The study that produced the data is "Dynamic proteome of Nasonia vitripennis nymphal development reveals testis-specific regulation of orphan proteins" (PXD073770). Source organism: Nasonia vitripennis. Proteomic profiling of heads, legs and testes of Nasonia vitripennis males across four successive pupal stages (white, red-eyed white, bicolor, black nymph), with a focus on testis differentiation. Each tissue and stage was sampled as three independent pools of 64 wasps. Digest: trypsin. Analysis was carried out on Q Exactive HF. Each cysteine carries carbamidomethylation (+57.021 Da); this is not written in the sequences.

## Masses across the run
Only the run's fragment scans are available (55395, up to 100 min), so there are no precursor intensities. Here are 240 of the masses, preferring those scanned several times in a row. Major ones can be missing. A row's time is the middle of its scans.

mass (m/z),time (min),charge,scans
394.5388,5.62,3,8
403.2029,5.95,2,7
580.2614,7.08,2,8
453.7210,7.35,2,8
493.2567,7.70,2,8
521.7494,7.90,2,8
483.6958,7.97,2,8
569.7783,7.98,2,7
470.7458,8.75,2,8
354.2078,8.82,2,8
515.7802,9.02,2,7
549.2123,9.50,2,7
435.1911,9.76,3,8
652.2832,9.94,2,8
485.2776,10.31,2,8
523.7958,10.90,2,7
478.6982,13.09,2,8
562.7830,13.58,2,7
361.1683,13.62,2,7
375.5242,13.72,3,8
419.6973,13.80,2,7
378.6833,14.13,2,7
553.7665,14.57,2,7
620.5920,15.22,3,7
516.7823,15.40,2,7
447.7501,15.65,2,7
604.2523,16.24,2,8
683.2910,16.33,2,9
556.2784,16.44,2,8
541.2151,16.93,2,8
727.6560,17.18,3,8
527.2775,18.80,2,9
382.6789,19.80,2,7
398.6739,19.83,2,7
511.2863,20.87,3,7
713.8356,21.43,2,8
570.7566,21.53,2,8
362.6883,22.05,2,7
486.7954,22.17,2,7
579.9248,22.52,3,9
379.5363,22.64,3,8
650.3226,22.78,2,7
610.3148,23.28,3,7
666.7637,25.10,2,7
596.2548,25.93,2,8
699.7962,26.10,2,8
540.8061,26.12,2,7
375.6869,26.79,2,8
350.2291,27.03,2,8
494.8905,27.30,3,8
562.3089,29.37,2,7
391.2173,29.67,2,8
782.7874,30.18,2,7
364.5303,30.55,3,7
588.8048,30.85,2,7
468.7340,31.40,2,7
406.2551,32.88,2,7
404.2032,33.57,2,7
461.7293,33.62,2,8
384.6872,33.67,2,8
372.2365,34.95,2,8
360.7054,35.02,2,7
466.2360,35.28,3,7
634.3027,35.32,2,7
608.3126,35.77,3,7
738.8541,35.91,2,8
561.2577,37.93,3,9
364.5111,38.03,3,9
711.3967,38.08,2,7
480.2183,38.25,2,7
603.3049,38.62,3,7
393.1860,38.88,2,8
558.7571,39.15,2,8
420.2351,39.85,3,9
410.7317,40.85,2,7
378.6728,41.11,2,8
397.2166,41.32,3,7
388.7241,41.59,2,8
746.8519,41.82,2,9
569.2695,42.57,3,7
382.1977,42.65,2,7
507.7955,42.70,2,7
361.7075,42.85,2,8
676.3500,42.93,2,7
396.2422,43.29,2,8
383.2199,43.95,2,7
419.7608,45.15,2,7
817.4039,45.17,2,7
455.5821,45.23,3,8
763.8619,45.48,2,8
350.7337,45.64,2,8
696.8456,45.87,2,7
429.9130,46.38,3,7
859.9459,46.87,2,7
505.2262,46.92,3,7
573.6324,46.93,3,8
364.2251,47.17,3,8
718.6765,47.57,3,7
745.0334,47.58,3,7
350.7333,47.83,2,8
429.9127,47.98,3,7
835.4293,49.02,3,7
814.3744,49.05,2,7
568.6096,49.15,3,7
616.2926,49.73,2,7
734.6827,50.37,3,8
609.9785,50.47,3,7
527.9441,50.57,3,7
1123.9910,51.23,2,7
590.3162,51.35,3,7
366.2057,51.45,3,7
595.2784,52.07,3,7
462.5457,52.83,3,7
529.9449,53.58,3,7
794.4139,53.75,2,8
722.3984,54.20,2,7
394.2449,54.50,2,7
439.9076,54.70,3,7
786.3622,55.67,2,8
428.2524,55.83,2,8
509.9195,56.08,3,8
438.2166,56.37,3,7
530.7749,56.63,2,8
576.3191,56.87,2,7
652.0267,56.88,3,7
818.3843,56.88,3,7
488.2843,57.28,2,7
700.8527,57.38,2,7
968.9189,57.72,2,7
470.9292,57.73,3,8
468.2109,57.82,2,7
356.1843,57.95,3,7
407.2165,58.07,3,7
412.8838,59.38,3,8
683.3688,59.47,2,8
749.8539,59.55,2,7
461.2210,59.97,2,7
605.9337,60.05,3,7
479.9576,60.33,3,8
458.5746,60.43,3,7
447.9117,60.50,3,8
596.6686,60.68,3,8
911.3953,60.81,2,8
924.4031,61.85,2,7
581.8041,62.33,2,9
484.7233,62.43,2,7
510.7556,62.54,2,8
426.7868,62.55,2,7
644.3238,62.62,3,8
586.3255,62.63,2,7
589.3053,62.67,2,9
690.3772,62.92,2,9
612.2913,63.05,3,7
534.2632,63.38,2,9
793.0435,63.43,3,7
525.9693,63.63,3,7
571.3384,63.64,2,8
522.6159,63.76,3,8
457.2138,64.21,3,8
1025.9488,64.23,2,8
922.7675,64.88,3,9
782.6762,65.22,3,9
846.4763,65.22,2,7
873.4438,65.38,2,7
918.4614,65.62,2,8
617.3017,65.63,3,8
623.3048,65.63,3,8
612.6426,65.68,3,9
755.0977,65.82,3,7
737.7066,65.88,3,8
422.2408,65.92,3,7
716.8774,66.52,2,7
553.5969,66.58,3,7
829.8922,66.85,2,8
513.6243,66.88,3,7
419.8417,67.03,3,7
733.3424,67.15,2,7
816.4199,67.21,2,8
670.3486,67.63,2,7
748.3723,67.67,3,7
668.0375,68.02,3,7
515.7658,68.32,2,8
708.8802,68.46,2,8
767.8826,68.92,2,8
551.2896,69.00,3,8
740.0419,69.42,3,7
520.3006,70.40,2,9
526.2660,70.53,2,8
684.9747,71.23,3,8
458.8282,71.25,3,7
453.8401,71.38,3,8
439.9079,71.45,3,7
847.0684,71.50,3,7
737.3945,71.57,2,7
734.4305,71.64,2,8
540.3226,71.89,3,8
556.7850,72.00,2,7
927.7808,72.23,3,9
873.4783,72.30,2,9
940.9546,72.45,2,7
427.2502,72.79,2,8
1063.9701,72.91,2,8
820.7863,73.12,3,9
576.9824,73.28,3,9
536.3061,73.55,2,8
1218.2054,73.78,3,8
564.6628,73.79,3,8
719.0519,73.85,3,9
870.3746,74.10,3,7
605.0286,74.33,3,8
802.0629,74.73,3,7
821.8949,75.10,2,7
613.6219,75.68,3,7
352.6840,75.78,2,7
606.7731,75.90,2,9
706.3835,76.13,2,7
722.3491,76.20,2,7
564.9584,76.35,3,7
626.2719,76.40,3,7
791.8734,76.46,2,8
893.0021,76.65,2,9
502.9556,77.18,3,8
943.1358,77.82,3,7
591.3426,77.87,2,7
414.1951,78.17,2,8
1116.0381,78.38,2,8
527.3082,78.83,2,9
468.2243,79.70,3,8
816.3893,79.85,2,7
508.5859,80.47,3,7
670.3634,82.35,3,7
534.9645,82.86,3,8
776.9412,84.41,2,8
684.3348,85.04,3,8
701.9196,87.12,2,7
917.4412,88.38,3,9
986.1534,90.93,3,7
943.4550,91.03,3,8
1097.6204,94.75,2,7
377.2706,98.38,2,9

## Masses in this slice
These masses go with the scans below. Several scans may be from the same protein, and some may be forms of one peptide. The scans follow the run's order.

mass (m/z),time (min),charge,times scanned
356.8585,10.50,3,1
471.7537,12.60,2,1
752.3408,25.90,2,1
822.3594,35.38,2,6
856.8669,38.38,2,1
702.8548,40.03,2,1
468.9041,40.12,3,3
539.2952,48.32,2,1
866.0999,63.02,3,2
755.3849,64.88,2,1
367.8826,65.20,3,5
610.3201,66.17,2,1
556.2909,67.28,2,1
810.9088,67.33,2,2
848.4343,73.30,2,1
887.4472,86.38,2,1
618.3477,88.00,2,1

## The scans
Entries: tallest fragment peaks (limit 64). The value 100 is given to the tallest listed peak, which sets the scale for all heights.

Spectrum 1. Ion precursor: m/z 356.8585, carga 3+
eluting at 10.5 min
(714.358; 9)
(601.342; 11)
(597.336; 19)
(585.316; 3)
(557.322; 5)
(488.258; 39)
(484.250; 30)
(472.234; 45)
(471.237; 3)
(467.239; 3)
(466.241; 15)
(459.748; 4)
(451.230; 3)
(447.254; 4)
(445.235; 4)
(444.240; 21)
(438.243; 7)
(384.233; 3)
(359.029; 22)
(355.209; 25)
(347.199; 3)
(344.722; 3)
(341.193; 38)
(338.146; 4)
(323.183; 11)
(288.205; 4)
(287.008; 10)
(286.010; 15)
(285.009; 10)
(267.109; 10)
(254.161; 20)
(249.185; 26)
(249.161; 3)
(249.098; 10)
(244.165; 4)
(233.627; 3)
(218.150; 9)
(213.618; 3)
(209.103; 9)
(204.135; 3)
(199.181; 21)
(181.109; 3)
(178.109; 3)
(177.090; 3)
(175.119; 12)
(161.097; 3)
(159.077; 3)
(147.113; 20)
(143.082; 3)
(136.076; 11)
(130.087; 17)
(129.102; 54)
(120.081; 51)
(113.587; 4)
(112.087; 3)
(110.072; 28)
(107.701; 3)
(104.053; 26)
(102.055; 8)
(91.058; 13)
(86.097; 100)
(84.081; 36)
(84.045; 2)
Rank 1: RPSMIEHAK, probability 0.99
Source protein: Trehalose-6-phosphate synthase (100120006, A0A7M7IZH9)
Assignments: imm E-H2O at 84.045; imm K-NH3 at 84.081; imm L/I at 86.097; imm E at 102.055; imm M at 104.053; imm H at 110.072; imm R-NH3 at 112.087; y1-H2O at 129.102; y1-NH3 at 130.087; y1 at 147.113; y3++ at 178.109; int. HA-CO at 181.109; int. HA at 209.103; y2 at 218.150; y4-H2O++ at 233.627; int. EH-H2O at 249.098; b2 at 254.161; int. EH at 267.109; b3-H2O at 323.183; int. EHA at 338.146; b3 at 341.193; y3 at 355.209; a4 at 444.240; int. IEHA at 451.230; y4-H2O at 466.241; b4 at 472.234; y4 at 484.250; a5 at 557.322; b5 at 585.316; y5 at 597.336; b6 at 714.358

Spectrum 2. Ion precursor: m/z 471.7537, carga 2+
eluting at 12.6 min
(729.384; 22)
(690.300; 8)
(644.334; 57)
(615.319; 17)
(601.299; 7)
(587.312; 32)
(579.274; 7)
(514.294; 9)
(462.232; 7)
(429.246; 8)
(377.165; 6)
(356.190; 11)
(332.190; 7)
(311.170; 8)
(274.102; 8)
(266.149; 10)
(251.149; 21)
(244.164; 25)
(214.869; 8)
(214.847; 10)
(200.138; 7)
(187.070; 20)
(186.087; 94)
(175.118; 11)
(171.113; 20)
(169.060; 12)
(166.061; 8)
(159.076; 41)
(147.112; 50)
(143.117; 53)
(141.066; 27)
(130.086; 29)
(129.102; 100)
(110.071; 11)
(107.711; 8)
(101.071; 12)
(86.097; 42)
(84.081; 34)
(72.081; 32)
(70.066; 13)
Rank 1: ANLGPNQTK, probability 0.98
Source protein: C3H1-type domain-containing protein (100114401, A0A7M7G8D9)
Assignments: imm P at 70.066; imm K-NH3 at 84.081; imm L/I at 86.097; imm Q at 101.071; y1-H2O at 129.102; y1-NH3 at 130.086; y1 at 147.112; b2-NH3 at 169.060; b2 at 186.087; b4 at 356.190; y5 at 587.312; y6 at 644.334

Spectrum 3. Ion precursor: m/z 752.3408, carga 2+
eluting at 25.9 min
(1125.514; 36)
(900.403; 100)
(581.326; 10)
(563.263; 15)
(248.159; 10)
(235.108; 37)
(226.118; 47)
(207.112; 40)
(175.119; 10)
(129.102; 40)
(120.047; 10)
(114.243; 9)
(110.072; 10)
Rank 1: SFGSPQPDNGGPDTK, probability 0.90
Source protein: C-type lectin domain-containing protein (A0A7M7GBU2)
Assignments: y1-H2O at 129.102; a2 at 207.112; int. PQ at 226.118; b2 at 235.108; y2 at 248.159; y11++ at 563.263; y9 at 900.403; y11 at 1125.514

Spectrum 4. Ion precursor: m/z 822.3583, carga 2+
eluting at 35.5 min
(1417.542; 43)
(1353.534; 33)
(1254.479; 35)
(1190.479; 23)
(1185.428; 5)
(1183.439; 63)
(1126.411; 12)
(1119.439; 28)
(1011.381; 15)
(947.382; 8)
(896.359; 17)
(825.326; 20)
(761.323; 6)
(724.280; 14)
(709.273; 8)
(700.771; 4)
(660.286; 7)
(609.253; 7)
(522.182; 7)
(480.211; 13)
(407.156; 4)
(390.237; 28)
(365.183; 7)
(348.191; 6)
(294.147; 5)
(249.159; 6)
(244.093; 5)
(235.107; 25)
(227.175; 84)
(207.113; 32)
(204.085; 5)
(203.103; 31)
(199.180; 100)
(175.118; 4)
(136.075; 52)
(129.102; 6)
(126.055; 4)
Rank 1: IIYAGDDATDEDAM[+15.9949]K, probability 0.99
Source protein: Trehalose-6-phosphate synthase (100120006, A0A7M7IZH9)
Assignments: y1-H2O at 129.102; imm Y at 136.075; a2 at 199.180; int. YA-CO at 207.113; b2 at 227.175; int. YA at 235.107; int. AGD at 244.093; y2 at 294.147; int. IYA at 348.191; y3 at 365.183; b3 at 390.237; int. YAGD at 407.156; y4 at 480.211; y5 at 609.253; y6-CH4SO at 660.286; y13++ at 709.273; y6 at 724.280; y7-CH4SO at 761.323; y7 at 825.326; y8 at 896.359; y9 at 1011.381; y11-CH4SO at 1119.439; y10 at 1126.411; y11 at 1183.439; y12-CH4SO at 1190.479; y12 at 1254.479; y13-CH4SO at 1353.534; y13 at 1417.542

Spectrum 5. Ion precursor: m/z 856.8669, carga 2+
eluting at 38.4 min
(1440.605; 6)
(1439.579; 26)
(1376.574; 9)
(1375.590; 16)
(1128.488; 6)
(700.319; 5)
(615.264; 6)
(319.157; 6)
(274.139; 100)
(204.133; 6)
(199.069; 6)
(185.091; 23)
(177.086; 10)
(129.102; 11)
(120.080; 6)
Rank 1: GHSGITM[+15.9949]EM[+15.9949]SFTQPSA, probability 0.60; alternatively none of these, probability 0.40
Source protein: Trehalose-6-phosphate synthase (100120006, A0A7M7IZH9), if the peptide is right
Assignments: imm F at 120.080; y2 at 177.086; int. PS at 185.091; y3 at 274.139; b7 at 700.319; b13-CH4SO at 1375.590; b13 at 1439.579

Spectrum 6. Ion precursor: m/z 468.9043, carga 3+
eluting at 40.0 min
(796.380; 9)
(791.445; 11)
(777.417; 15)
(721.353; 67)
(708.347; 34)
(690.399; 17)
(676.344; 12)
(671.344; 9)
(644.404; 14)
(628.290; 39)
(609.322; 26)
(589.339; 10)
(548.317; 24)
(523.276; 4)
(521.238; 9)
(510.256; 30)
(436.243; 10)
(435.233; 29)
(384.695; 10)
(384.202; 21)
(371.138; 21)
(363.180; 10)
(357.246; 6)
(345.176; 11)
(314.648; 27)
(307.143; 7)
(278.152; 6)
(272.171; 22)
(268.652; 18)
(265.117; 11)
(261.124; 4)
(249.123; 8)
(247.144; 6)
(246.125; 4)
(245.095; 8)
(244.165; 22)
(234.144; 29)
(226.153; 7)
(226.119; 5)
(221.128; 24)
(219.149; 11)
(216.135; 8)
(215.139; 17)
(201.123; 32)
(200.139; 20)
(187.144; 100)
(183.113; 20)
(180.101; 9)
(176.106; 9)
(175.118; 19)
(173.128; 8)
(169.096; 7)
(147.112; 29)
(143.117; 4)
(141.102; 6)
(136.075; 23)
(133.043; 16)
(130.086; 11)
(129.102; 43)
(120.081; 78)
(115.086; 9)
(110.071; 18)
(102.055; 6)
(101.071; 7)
Rank 1: FVHPM[+15.9949]PAVFESK, probability 0.99
Source protein: Trehalose-6-phosphate synthase (100120006, A0A7M7IZH9)
Assignments: imm E at 102.055; imm H at 110.071; imm F at 120.081; y1-H2O at 129.102; y1-NH3 at 130.086; y1 at 147.112; y2-H2O at 216.135; a2 at 219.149; y2 at 234.144; b2 at 247.144; b5++ at 314.648; y3-H2O at 345.176; b3 at 384.202; y4 at 510.256; y5 at 609.322; b5 at 628.290; y7 at 777.417; b7 at 796.380

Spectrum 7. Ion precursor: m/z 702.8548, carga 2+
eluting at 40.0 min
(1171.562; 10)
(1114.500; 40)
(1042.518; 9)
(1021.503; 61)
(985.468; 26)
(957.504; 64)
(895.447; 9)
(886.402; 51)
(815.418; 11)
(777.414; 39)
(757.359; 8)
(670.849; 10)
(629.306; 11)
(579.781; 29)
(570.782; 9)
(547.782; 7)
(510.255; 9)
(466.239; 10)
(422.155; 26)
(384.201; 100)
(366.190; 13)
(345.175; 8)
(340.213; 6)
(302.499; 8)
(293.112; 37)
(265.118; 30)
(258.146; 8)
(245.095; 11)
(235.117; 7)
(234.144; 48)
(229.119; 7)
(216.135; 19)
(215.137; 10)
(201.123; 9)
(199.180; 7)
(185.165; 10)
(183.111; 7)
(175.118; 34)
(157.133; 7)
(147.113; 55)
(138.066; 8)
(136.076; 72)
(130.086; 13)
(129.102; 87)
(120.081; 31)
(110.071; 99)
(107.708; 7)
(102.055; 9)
Same neutral mass as scan 6, in a different charge state and at about the same time. Shared peaks include that scan's b3, y1, y2, y4 and y7.
Rank 1: FVHPM[+15.9949]PAVFESK, probability 0.99
Source protein: Trehalose-6-phosphate synthase (100120006, A0A7M7IZH9)
Assignments: imm E at 102.055; imm H at 110.071; imm F at 120.081; y1-H2O at 129.102; y1-NH3 at 130.086; y1 at 147.113; y2-H2O at 216.135; y2 at 234.144; int. HP at 235.117; int. PM[+15.9949] at 245.095; y3-H2O at 345.175; b3-H2O at 366.190; b3 at 384.201; y4 at 510.255; y10-CH4SO++ at 547.782; y10-H2O++ at 570.782; y10++ at 579.781; parent-CH4SO++ at 670.849; y7 at 777.414; b8 at 895.447; y9-CH4SO at 957.504; y9 at 1021.503; b9 at 1042.518; b10 at 1171.562

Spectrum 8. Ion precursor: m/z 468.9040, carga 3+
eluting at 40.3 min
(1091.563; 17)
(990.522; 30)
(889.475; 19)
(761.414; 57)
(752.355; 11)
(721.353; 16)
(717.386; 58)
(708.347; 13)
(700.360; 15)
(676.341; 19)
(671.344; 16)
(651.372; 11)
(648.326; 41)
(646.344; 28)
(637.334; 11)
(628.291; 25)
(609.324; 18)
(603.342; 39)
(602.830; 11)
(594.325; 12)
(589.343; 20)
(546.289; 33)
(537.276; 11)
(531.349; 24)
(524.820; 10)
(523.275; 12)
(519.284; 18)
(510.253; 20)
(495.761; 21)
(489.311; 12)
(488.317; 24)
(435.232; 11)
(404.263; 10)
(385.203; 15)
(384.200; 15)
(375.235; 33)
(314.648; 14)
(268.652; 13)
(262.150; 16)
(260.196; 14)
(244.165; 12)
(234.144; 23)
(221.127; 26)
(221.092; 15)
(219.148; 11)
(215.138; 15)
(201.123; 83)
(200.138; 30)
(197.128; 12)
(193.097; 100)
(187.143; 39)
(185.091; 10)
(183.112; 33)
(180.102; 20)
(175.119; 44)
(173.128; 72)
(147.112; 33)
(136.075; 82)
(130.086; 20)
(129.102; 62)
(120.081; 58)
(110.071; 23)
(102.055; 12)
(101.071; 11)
The same precursor as scan 6 and at about the same time. Recurring here: scan 6's b3, b5, b5++, y1, y2, y4 and y5.
Rank 1: FVHPM[+15.9949]PAVFESK, probability 0.99
Source protein: Trehalose-6-phosphate synthase (100120006, A0A7M7IZH9)
Assignments: imm E at 102.055; imm H at 110.071; imm F at 120.081; y1-H2O at 129.102; y1-NH3 at 130.086; y1 at 147.112; a2 at 219.148; y2 at 234.144; b5++ at 314.648; b3 at 384.200; y4 at 510.253; y5 at 609.324; b5 at 628.291
Probably mixed in: ISLTTQLEDTKR, 3+, precursor 468.93. Ions: y1 at 175.119; b2 at 201.123; y3 at 404.263; y4 at 519.284; y5 at 648.326; y6 at 761.414; y7 at 889.475; y8 at 990.522; y9 at 1091.563

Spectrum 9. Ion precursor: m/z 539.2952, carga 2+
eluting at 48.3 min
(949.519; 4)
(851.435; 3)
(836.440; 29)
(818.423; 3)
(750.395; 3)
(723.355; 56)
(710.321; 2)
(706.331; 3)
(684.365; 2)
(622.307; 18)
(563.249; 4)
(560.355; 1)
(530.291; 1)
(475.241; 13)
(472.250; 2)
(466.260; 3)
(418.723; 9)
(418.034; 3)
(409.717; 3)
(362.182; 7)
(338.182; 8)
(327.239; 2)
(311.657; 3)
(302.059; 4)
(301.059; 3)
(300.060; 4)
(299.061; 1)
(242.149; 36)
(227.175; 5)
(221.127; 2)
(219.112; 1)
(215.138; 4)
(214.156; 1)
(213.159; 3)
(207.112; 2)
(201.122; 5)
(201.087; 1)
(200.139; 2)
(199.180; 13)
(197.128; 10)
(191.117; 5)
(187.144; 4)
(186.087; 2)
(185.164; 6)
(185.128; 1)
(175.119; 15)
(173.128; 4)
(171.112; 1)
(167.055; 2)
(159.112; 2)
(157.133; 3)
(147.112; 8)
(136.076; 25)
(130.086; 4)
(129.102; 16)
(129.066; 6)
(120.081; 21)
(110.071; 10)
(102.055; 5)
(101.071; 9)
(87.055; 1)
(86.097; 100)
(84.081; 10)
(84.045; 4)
Rank 1: GALLTFHYR, probability 0.99
Source protein: Trehalose-6-phosphate synthase (100120006, A0A7M7IZH9)
Assignments: imm L/I at 86.097; a2 at 101.071; imm H at 110.071; imm F at 120.081; b2 at 129.066; imm Y at 136.076; int. AL-CO at 157.133; y1 at 175.119; int. AL at 185.128; int. LT-CO at 187.144; int. LT-H2O at 197.128; int. LL-CO at 199.180; a3 at 214.156; int. LT at 215.138; int. LL at 227.175; b3 at 242.149; y4++ at 311.657; y2 at 338.182; y5++ at 362.182; y6-H2O++ at 409.717; y6++ at 418.723; y7-H2O++ at 466.260; y3 at 475.241; parent-H2O++ at 530.291; y4 at 622.307; y5-NH3 at 706.331; y5 at 723.355; y6-H2O at 818.423; y6 at 836.440; y7 at 949.519

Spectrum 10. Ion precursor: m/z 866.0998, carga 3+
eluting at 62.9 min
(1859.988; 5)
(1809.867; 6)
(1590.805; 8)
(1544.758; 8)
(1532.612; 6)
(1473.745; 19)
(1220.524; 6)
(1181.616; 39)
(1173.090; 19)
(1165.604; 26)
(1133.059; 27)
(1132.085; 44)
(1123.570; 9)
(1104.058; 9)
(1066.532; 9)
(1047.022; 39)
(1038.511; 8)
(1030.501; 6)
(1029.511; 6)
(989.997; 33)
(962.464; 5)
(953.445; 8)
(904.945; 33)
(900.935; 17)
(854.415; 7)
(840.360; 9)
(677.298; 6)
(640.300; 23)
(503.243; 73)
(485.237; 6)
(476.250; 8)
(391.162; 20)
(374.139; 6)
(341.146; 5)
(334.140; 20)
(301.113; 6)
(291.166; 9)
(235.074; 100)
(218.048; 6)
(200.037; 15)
Rank 1: SM[+15.9949]VGINGITYAGNHGLEILHPDGSK, probability 0.99
Source protein: Trehalose-6-phosphate synthase (100120006, A0A7M7IZH9)
Assignments: b2 at 235.074; y3 at 291.166; b3 at 334.140; b4 at 391.162; y5-H2O at 485.237; y5 at 503.243; y6 at 640.300; y16++ at 854.415; y17++ at 904.945; y19++ at 989.997; b20-H2O++ at 1038.511; y20++ at 1047.022; y22-NH3++ at 1123.570; y22++ at 1132.085; y11 at 1165.604; y23-NH3++ at 1173.090; y23++ at 1181.616; y14 at 1473.745; y15 at 1544.758

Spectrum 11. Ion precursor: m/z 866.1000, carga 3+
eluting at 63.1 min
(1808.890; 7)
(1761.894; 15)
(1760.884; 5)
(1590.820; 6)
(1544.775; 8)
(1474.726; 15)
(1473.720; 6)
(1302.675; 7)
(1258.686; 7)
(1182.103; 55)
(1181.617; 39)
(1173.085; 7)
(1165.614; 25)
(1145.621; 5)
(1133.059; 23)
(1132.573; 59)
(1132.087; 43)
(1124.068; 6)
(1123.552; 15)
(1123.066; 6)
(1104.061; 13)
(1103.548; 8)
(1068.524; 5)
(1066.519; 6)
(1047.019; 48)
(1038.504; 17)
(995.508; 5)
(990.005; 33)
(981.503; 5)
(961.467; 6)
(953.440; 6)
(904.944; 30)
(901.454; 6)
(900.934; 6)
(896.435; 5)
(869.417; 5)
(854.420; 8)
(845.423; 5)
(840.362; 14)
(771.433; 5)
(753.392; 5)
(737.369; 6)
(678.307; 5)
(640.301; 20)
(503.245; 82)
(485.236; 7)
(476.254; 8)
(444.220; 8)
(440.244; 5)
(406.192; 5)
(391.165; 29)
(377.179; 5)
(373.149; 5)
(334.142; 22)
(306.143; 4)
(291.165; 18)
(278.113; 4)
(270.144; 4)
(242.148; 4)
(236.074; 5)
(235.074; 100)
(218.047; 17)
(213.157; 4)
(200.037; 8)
The same precursor as scan 10 and at about the same time. The peaks in common include scan 10's y14, y15, y16++, y17++, y19++, y20++, y22++ and y23++.
Rank 1: SM[+15.9949]VGINGITYAGNHGLEILHPDGSK, probability 0.99
Source protein: Trehalose-6-phosphate synthase (100120006, A0A7M7IZH9)
Assignments: b2 at 235.074; b3-CH4SO at 270.144; y3 at 291.165; a3 at 306.143; b3 at 334.142; b4-H2O at 373.149; b4 at 391.165; y4 at 406.192; y5-H2O at 485.236; y5 at 503.245; y6 at 640.301; y14++ at 737.369; y7 at 753.392; y16-H2O++ at 845.423; y16++ at 854.420; y17-NH3++ at 896.435; y17++ at 904.944; y19-NH3++ at 981.503; y19++ at 990.005; y9 at 995.508; b20-H2O++ at 1038.504; y20++ at 1047.019; y21++ at 1103.548; y22-H2O++ at 1123.066; b11 at 1123.552; y22++ at 1132.087; y11 at 1165.614; b23-H2O++ at 1173.085; y23++ at 1181.617; y12 at 1302.675; y14 at 1473.720; y15 at 1544.775; y17 at 1808.890

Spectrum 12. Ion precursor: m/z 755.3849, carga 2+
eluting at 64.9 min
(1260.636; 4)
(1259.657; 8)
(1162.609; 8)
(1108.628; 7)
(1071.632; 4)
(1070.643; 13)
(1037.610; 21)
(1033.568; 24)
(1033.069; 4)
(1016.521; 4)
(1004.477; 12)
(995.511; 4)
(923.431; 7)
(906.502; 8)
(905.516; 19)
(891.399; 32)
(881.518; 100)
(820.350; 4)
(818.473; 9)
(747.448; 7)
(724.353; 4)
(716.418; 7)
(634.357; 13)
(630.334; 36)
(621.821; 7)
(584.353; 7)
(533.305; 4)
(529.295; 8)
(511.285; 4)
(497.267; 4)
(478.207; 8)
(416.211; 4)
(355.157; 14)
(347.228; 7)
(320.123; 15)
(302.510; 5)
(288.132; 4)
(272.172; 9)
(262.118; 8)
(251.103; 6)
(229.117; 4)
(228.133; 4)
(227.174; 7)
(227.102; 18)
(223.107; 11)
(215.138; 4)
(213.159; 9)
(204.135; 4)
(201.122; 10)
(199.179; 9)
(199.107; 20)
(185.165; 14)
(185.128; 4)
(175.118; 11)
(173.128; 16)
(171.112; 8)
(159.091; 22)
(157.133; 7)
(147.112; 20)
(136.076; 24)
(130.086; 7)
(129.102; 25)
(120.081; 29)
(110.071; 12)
Rank 1: YSPEQSAITWSIK, probability 0.99
Source protein: MHD domain-containing protein (100114796, A0A7M7GGP1)
Assignments: y1-H2O at 129.102; y1-NH3 at 130.086; imm Y at 136.076; y1 at 147.112; imm W at 159.091; a2 at 223.107; b2 at 251.103; y3 at 347.228; y4 at 533.305; y11-NH3++ at 621.821; y11++ at 630.334; y5 at 634.357; y6 at 747.448; y7 at 818.473; y8 at 905.516; y9-NH3 at 1016.521; y9 at 1033.568; y10 at 1162.609; y11 at 1259.657
Probably mixed in: VLSTAGVPLSPGAALR, 2+, precursor 754.94. Ions: y1 at 175.118; b2 at 213.159; b6 at 529.295; y6 at 584.353; y9 at 881.518; y11 at 1037.610

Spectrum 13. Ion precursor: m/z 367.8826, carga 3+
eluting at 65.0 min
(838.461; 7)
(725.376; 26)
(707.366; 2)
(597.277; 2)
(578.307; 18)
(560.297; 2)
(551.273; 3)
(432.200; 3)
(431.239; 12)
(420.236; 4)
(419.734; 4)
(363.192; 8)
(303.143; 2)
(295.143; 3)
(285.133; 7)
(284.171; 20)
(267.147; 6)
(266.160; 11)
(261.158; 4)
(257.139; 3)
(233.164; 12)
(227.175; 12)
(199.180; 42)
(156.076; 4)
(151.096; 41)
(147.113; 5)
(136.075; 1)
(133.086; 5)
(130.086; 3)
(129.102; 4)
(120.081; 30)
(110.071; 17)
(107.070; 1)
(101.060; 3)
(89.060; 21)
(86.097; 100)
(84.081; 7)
Rank 1: no peptide assigned

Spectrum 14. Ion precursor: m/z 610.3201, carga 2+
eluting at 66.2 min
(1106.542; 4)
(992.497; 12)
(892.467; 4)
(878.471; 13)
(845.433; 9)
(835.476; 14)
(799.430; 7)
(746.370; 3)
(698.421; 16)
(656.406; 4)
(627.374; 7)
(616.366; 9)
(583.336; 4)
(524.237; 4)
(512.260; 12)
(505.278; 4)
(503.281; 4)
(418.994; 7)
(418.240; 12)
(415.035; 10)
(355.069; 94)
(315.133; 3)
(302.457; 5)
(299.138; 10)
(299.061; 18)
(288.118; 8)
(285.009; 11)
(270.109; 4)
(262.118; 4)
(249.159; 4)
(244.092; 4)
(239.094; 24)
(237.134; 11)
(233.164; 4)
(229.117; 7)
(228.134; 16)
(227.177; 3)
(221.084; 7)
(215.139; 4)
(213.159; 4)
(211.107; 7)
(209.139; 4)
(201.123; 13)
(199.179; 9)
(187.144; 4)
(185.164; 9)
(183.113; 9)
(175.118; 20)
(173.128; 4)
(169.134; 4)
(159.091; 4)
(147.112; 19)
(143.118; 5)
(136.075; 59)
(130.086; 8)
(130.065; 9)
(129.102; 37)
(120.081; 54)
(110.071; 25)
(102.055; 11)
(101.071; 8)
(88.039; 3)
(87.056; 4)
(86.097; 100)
Rank 1: INFNDLNELK, probability 0.99
Source protein: Protein arginine N-methyltransferase 9-like (A0A7M7GDP5)
Assignments: imm L/I at 86.097; imm N at 87.056; imm D at 88.039; imm E at 102.055; imm F at 120.081; y1-H2O at 129.102; y1-NH3 at 130.086; y1 at 147.112; b2-NH3 at 211.107; b2 at 228.134; y4 at 503.281; y5 at 616.366; y7 at 845.433; y8 at 992.497; y9 at 1106.542

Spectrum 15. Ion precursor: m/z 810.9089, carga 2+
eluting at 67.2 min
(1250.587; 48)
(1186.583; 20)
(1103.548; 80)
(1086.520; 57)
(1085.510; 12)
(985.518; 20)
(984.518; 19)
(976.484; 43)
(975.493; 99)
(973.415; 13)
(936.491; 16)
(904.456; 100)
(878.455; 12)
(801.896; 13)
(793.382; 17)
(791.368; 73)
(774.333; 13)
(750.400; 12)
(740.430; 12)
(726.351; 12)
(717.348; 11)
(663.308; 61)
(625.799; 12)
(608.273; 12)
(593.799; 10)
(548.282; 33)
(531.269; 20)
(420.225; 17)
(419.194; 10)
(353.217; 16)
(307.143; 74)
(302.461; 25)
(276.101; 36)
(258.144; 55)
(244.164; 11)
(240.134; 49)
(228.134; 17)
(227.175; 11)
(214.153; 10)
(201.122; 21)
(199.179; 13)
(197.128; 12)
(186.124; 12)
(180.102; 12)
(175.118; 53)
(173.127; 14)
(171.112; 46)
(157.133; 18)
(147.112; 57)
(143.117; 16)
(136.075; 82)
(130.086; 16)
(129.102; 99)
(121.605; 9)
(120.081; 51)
Rank 1: VASLM[+15.9949]QALQDQLCK, probability 0.99
Source protein: Trehalose-6-phosphate synthase (100120006, A0A7M7IZH9)
Assignments: y1-H2O at 129.102; y1-NH3 at 130.086; a2 at 143.117; y1 at 147.112; b2 at 171.112; int. SL-CO at 173.127; int. SL at 201.122; b3-H2O at 240.134; b3 at 258.144; int. M[+15.9949]Q at 276.101; y2 at 307.143; b4-H2O at 353.217; int. ASLM[+15.9949] at 419.194; y3 at 420.225; y4 at 548.282; y10-CH4SO++ at 593.799; y10++ at 625.799; y5 at 663.308; b7 at 717.348; y6-NH3 at 774.333; y6 at 791.368; parent-H2O++ at 801.896; y7 at 904.456; y8 at 975.493; y9-NH3 at 1086.520; y9 at 1103.548; y10-CH4SO at 1186.583; y10 at 1250.587

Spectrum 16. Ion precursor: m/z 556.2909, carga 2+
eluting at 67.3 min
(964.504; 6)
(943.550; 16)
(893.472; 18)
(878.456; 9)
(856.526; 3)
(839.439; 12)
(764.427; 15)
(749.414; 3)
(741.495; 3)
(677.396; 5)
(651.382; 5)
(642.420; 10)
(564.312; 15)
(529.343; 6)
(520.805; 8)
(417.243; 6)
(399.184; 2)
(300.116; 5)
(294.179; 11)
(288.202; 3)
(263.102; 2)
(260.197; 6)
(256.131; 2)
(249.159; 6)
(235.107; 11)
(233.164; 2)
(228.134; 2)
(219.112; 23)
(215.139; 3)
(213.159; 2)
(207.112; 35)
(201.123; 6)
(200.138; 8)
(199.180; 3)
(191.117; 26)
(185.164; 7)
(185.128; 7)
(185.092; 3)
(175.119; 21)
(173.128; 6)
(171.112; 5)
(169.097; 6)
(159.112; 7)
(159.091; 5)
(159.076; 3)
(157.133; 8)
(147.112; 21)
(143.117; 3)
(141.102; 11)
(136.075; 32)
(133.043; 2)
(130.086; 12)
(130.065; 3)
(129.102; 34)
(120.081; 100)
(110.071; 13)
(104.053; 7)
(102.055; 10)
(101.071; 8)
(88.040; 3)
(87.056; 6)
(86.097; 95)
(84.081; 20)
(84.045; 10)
Rank 1: FAESIFLER, probability 0.99
Source protein: Phospholipid/glycerol acyltransferase domain-containing protein (100123561, A0A7M7HBF2)
Assignments: imm E-H2O at 84.045; imm L/I at 86.097; imm E at 102.055; imm F at 120.081; int. SI-CO at 173.128; y1 at 175.119; a2 at 191.117; int. SI at 201.123; b2 at 219.112; y3 at 417.243; y4 at 564.312; y5 at 677.396; y6 at 764.427; y7 at 893.472; y8 at 964.504
Probably mixed in: APSDVIQILR, 2+, precursor 556.33. Ions: b2 at 169.097; b3 at 256.131; y2 at 288.202; y4 at 529.343; y6 at 741.495; y7 at 856.526; y8 at 943.550

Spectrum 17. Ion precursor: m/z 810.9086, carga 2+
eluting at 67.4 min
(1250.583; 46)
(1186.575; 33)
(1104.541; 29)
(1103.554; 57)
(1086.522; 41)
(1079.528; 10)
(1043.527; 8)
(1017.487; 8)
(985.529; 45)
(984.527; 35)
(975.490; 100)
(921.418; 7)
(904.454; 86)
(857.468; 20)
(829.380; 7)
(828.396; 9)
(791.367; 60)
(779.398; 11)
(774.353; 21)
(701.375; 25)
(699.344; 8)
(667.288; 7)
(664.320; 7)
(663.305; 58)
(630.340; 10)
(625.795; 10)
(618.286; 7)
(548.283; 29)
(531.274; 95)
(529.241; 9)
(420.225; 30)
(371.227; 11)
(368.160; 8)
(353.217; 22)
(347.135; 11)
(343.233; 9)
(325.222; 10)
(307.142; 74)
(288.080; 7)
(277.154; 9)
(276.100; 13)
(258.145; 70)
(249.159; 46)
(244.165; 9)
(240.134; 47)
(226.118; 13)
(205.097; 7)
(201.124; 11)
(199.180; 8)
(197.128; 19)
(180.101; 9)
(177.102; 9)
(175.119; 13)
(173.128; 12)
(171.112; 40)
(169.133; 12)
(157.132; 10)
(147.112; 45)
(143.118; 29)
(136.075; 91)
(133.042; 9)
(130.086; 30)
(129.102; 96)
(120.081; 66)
Same precursor as scan 15 and at about the same time. The peaks in common include scan 15's y4, y5, y6, y7, y8, y9, y10 and y10++.
Rank 1: VASLM[+15.9949]QALQDQLCK, probability 0.99
Source protein: Trehalose-6-phosphate synthase (100120006, A0A7M7IZH9)
Assignments: y1-H2O at 129.102; y1-NH3 at 130.086; imm C(cam) at 133.042; a2 at 143.118; y1 at 147.112; b2 at 171.112; int. SL-CO at 173.128; int. SL at 201.124; b3-H2O at 240.134; b3 at 258.145; int. M[+15.9949]Q at 276.100; y2 at 307.142; a4 at 343.233; int. M[+15.9949]QA at 347.135; b4-H2O at 353.217; b4 at 371.227; y3 at 420.225; y4 at 548.283; y10++ at 625.795; y5 at 663.305; b7-H2O at 699.344; y6-NH3 at 774.353; y6 at 791.367; y7 at 904.454; y8 at 975.490; y9-NH3 at 1086.522; y9 at 1103.554; y10 at 1250.583

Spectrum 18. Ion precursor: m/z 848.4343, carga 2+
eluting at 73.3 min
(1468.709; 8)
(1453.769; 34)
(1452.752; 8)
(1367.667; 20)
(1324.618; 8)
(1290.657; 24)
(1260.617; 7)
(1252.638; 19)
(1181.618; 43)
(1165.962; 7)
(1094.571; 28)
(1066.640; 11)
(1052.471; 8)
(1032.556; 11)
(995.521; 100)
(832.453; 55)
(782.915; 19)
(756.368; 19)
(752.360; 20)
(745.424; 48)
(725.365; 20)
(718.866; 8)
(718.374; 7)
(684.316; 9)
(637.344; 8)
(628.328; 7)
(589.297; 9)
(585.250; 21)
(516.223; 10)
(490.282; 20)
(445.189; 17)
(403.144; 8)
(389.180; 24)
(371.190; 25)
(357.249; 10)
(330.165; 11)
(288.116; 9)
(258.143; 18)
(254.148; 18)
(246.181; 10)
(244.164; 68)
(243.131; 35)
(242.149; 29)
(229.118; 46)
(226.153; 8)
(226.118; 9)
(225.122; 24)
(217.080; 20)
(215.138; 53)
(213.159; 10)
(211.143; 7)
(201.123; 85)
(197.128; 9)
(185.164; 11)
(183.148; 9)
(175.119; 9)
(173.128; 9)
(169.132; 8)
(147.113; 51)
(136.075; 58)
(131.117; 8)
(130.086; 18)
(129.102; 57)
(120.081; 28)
Rank 1: ELYGSNGPQLFTIEK, probability 0.90
Source protein: E3 ubiquitin-protein ligase (A0A7M7Q6U0)
Assignments: imm F at 120.081; y1-H2O at 129.102; y1-NH3 at 130.086; imm Y at 136.075; y1 at 147.113; a2 at 215.138; b2-H2O at 225.122; b2 at 243.131; y2-H2O at 258.143; y4 at 490.282; y5 at 637.344; y9 at 1032.556; y12 at 1290.657
Probably mixed in: DITDASVYSPYQLPK, 2+, precursor 848.93. Ions: b2 at 229.118; y2 at 244.164; b3 at 330.165; b4 at 445.189; b5 at 516.223; y9 at 1094.571; y11 at 1252.638; y12 at 1367.667; y13 at 1468.709

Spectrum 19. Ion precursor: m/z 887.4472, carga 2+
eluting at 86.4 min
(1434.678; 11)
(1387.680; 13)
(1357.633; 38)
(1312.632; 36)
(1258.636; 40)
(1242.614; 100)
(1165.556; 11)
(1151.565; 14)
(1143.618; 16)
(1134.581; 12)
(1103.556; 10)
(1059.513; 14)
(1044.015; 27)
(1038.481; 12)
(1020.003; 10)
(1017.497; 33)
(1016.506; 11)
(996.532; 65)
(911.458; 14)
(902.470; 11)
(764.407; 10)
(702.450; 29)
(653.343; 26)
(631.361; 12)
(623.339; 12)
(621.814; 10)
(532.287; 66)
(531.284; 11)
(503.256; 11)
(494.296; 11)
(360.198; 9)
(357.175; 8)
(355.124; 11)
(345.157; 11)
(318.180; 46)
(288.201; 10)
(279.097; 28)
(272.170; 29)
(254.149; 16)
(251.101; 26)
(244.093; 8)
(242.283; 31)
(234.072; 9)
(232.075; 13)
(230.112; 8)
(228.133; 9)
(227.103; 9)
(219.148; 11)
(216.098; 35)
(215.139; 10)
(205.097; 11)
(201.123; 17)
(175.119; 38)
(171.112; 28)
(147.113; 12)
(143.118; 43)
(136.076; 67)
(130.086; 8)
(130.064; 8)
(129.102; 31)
Rank 1: IGFVDPSFYEFSLPR, probability 0.99
Source protein: Uncharacterized protein (A0A7M7QAW1)
Assignments: imm Y at 136.076; a2 at 143.118; b2 at 171.112; y1 at 175.119; y2 at 272.170; b3 at 318.180; y10++ at 621.814; y7 at 911.458; y10 at 1242.614; y11 at 1357.633
Probably mixed in: GISQEDFPYLESLFK, 2+, precursor 886.94. Ions: y1 at 147.113; y4 at 494.296; y5 at 623.339; y8 at 996.532; y10 at 1258.636; y11 at 1387.680

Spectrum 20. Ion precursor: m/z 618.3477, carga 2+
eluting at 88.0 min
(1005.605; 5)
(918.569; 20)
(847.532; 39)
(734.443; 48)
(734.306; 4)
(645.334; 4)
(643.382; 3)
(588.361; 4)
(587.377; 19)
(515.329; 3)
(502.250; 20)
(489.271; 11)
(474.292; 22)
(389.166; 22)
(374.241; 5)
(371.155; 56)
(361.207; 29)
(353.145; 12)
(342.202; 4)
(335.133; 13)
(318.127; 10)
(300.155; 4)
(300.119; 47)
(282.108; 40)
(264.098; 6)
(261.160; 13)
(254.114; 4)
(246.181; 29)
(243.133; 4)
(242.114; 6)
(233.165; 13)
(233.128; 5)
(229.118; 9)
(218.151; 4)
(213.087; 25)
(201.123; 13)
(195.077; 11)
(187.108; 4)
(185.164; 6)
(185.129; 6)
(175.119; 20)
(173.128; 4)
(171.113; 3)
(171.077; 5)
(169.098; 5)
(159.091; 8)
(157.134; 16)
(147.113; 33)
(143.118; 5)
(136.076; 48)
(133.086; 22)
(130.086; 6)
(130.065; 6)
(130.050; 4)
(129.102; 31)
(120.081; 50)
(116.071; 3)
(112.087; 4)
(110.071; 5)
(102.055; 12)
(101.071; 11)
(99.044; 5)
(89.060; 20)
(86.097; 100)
Rank 1: [+42.0106]-STSAIFILDVK, probability 0.99
Source protein: MHD domain-containing protein (100114796, A0A7M7GGP1)
Assignments: imm L/I at 86.097; a1 at 102.055; imm F at 120.081; y1-H2O at 129.102; b1 at 130.050; y1-NH3 at 130.086; y1 at 147.113; int. AI-CO at 157.134; int. AI at 185.129; int. LD-CO at 201.123; b2-H2O at 213.087; int. LD at 229.118; int. IF-CO at 233.165; y2 at 246.181; int. IF at 261.160; b3-H2O at 300.119; b3 at 318.127; int. ILD at 342.202; y3 at 361.207; b4-H2O at 371.155; int. IFI at 374.241; b4 at 389.166; y4 at 474.292; int. FILD at 489.271; b5 at 502.250; y5 at 587.377; y6 at 734.443; y7 at 847.532; y8 at 918.569; y9 at 1005.605

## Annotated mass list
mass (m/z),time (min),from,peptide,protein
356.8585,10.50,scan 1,RPSMIEHAK,Trehalose-6-phosphate synthase (A0A7M7IZH9)
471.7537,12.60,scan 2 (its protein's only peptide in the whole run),ANLGPNQTK,C3H1-type domain-containing protein (A0A7M7G8D9) (rests on one peptide)
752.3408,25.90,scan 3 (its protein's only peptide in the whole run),SFGSPQPDNGGPDTK,C-type lectin domain-containing protein (A0A7M7GBU2) (rests on one peptide)
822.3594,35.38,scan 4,IIYAGDDATDEDAM[+15.9949]K,Trehalose-6-phosphate synthase (A0A7M7IZH9)
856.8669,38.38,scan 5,GHSGITM[+15.9949]EM[+15.9949]SFTQPSA (uncertain),"Trehalose-6-phosphate synthase (A0A7M7IZH9), if the peptide is right"
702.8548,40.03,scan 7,FVHPM[+15.9949]PAVFESK,Trehalose-6-phosphate synthase (A0A7M7IZH9)
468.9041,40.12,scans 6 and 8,FVHPM[+15.9949]PAVFESK,Trehalose-6-phosphate synthase (A0A7M7IZH9)
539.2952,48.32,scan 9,GALLTFHYR,Trehalose-6-phosphate synthase (A0A7M7IZH9)
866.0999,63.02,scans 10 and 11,SM[+15.9949]VGINGITYAGNHGLEILHPDGSK,Trehalose-6-phosphate synthase (A0A7M7IZH9)
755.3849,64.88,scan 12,YSPEQSAITWSIK,MHD domain-containing protein (A0A7M7GGP1)
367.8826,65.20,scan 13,unknown,-
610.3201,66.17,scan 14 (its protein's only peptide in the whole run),INFNDLNELK,Protein arginine N-methyltransferase 9-like (A0A7M7GDP5) (rests on one peptide)
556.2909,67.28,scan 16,FAESIFLER,Phospholipid/glycerol acyltransferase domain-containing protein (A0A7M7HBF2)
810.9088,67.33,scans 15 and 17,VASLM[+15.9949]QALQDQLCK,Trehalose-6-phosphate synthase (A0A7M7IZH9)
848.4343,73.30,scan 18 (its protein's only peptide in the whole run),ELYGSNGPQLFTIEK,E3 ubiquitin-protein ligase (A0A7M7Q6U0) (rests on one peptide)
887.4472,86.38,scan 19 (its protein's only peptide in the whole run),IGFVDPSFYEFSLPR,Uncharacterized protein (A0A7M7QAW1) (rests on one peptide)
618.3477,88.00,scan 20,[+42.0106]-STSAIFILDVK,MHD domain-containing protein (A0A7M7GGP1)

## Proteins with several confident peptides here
- Scans 1, 4, 6, 7, 8, 9, 10, 11, 15 and 17: 6 peptides of Trehalose-6-phosphate synthase (100120006, A0A7M7IZH9). These scans cover residues 578-628, 637-645, 652-660 and 709-723 of its 798 residues. Scan 5 may belong here too.
- Scans 12 and 20: 2 peptides of MHD domain-containing protein (100114796, A0A7M7GGP1). These scans cover residues 2-12 and 333-345 of its 422 residues.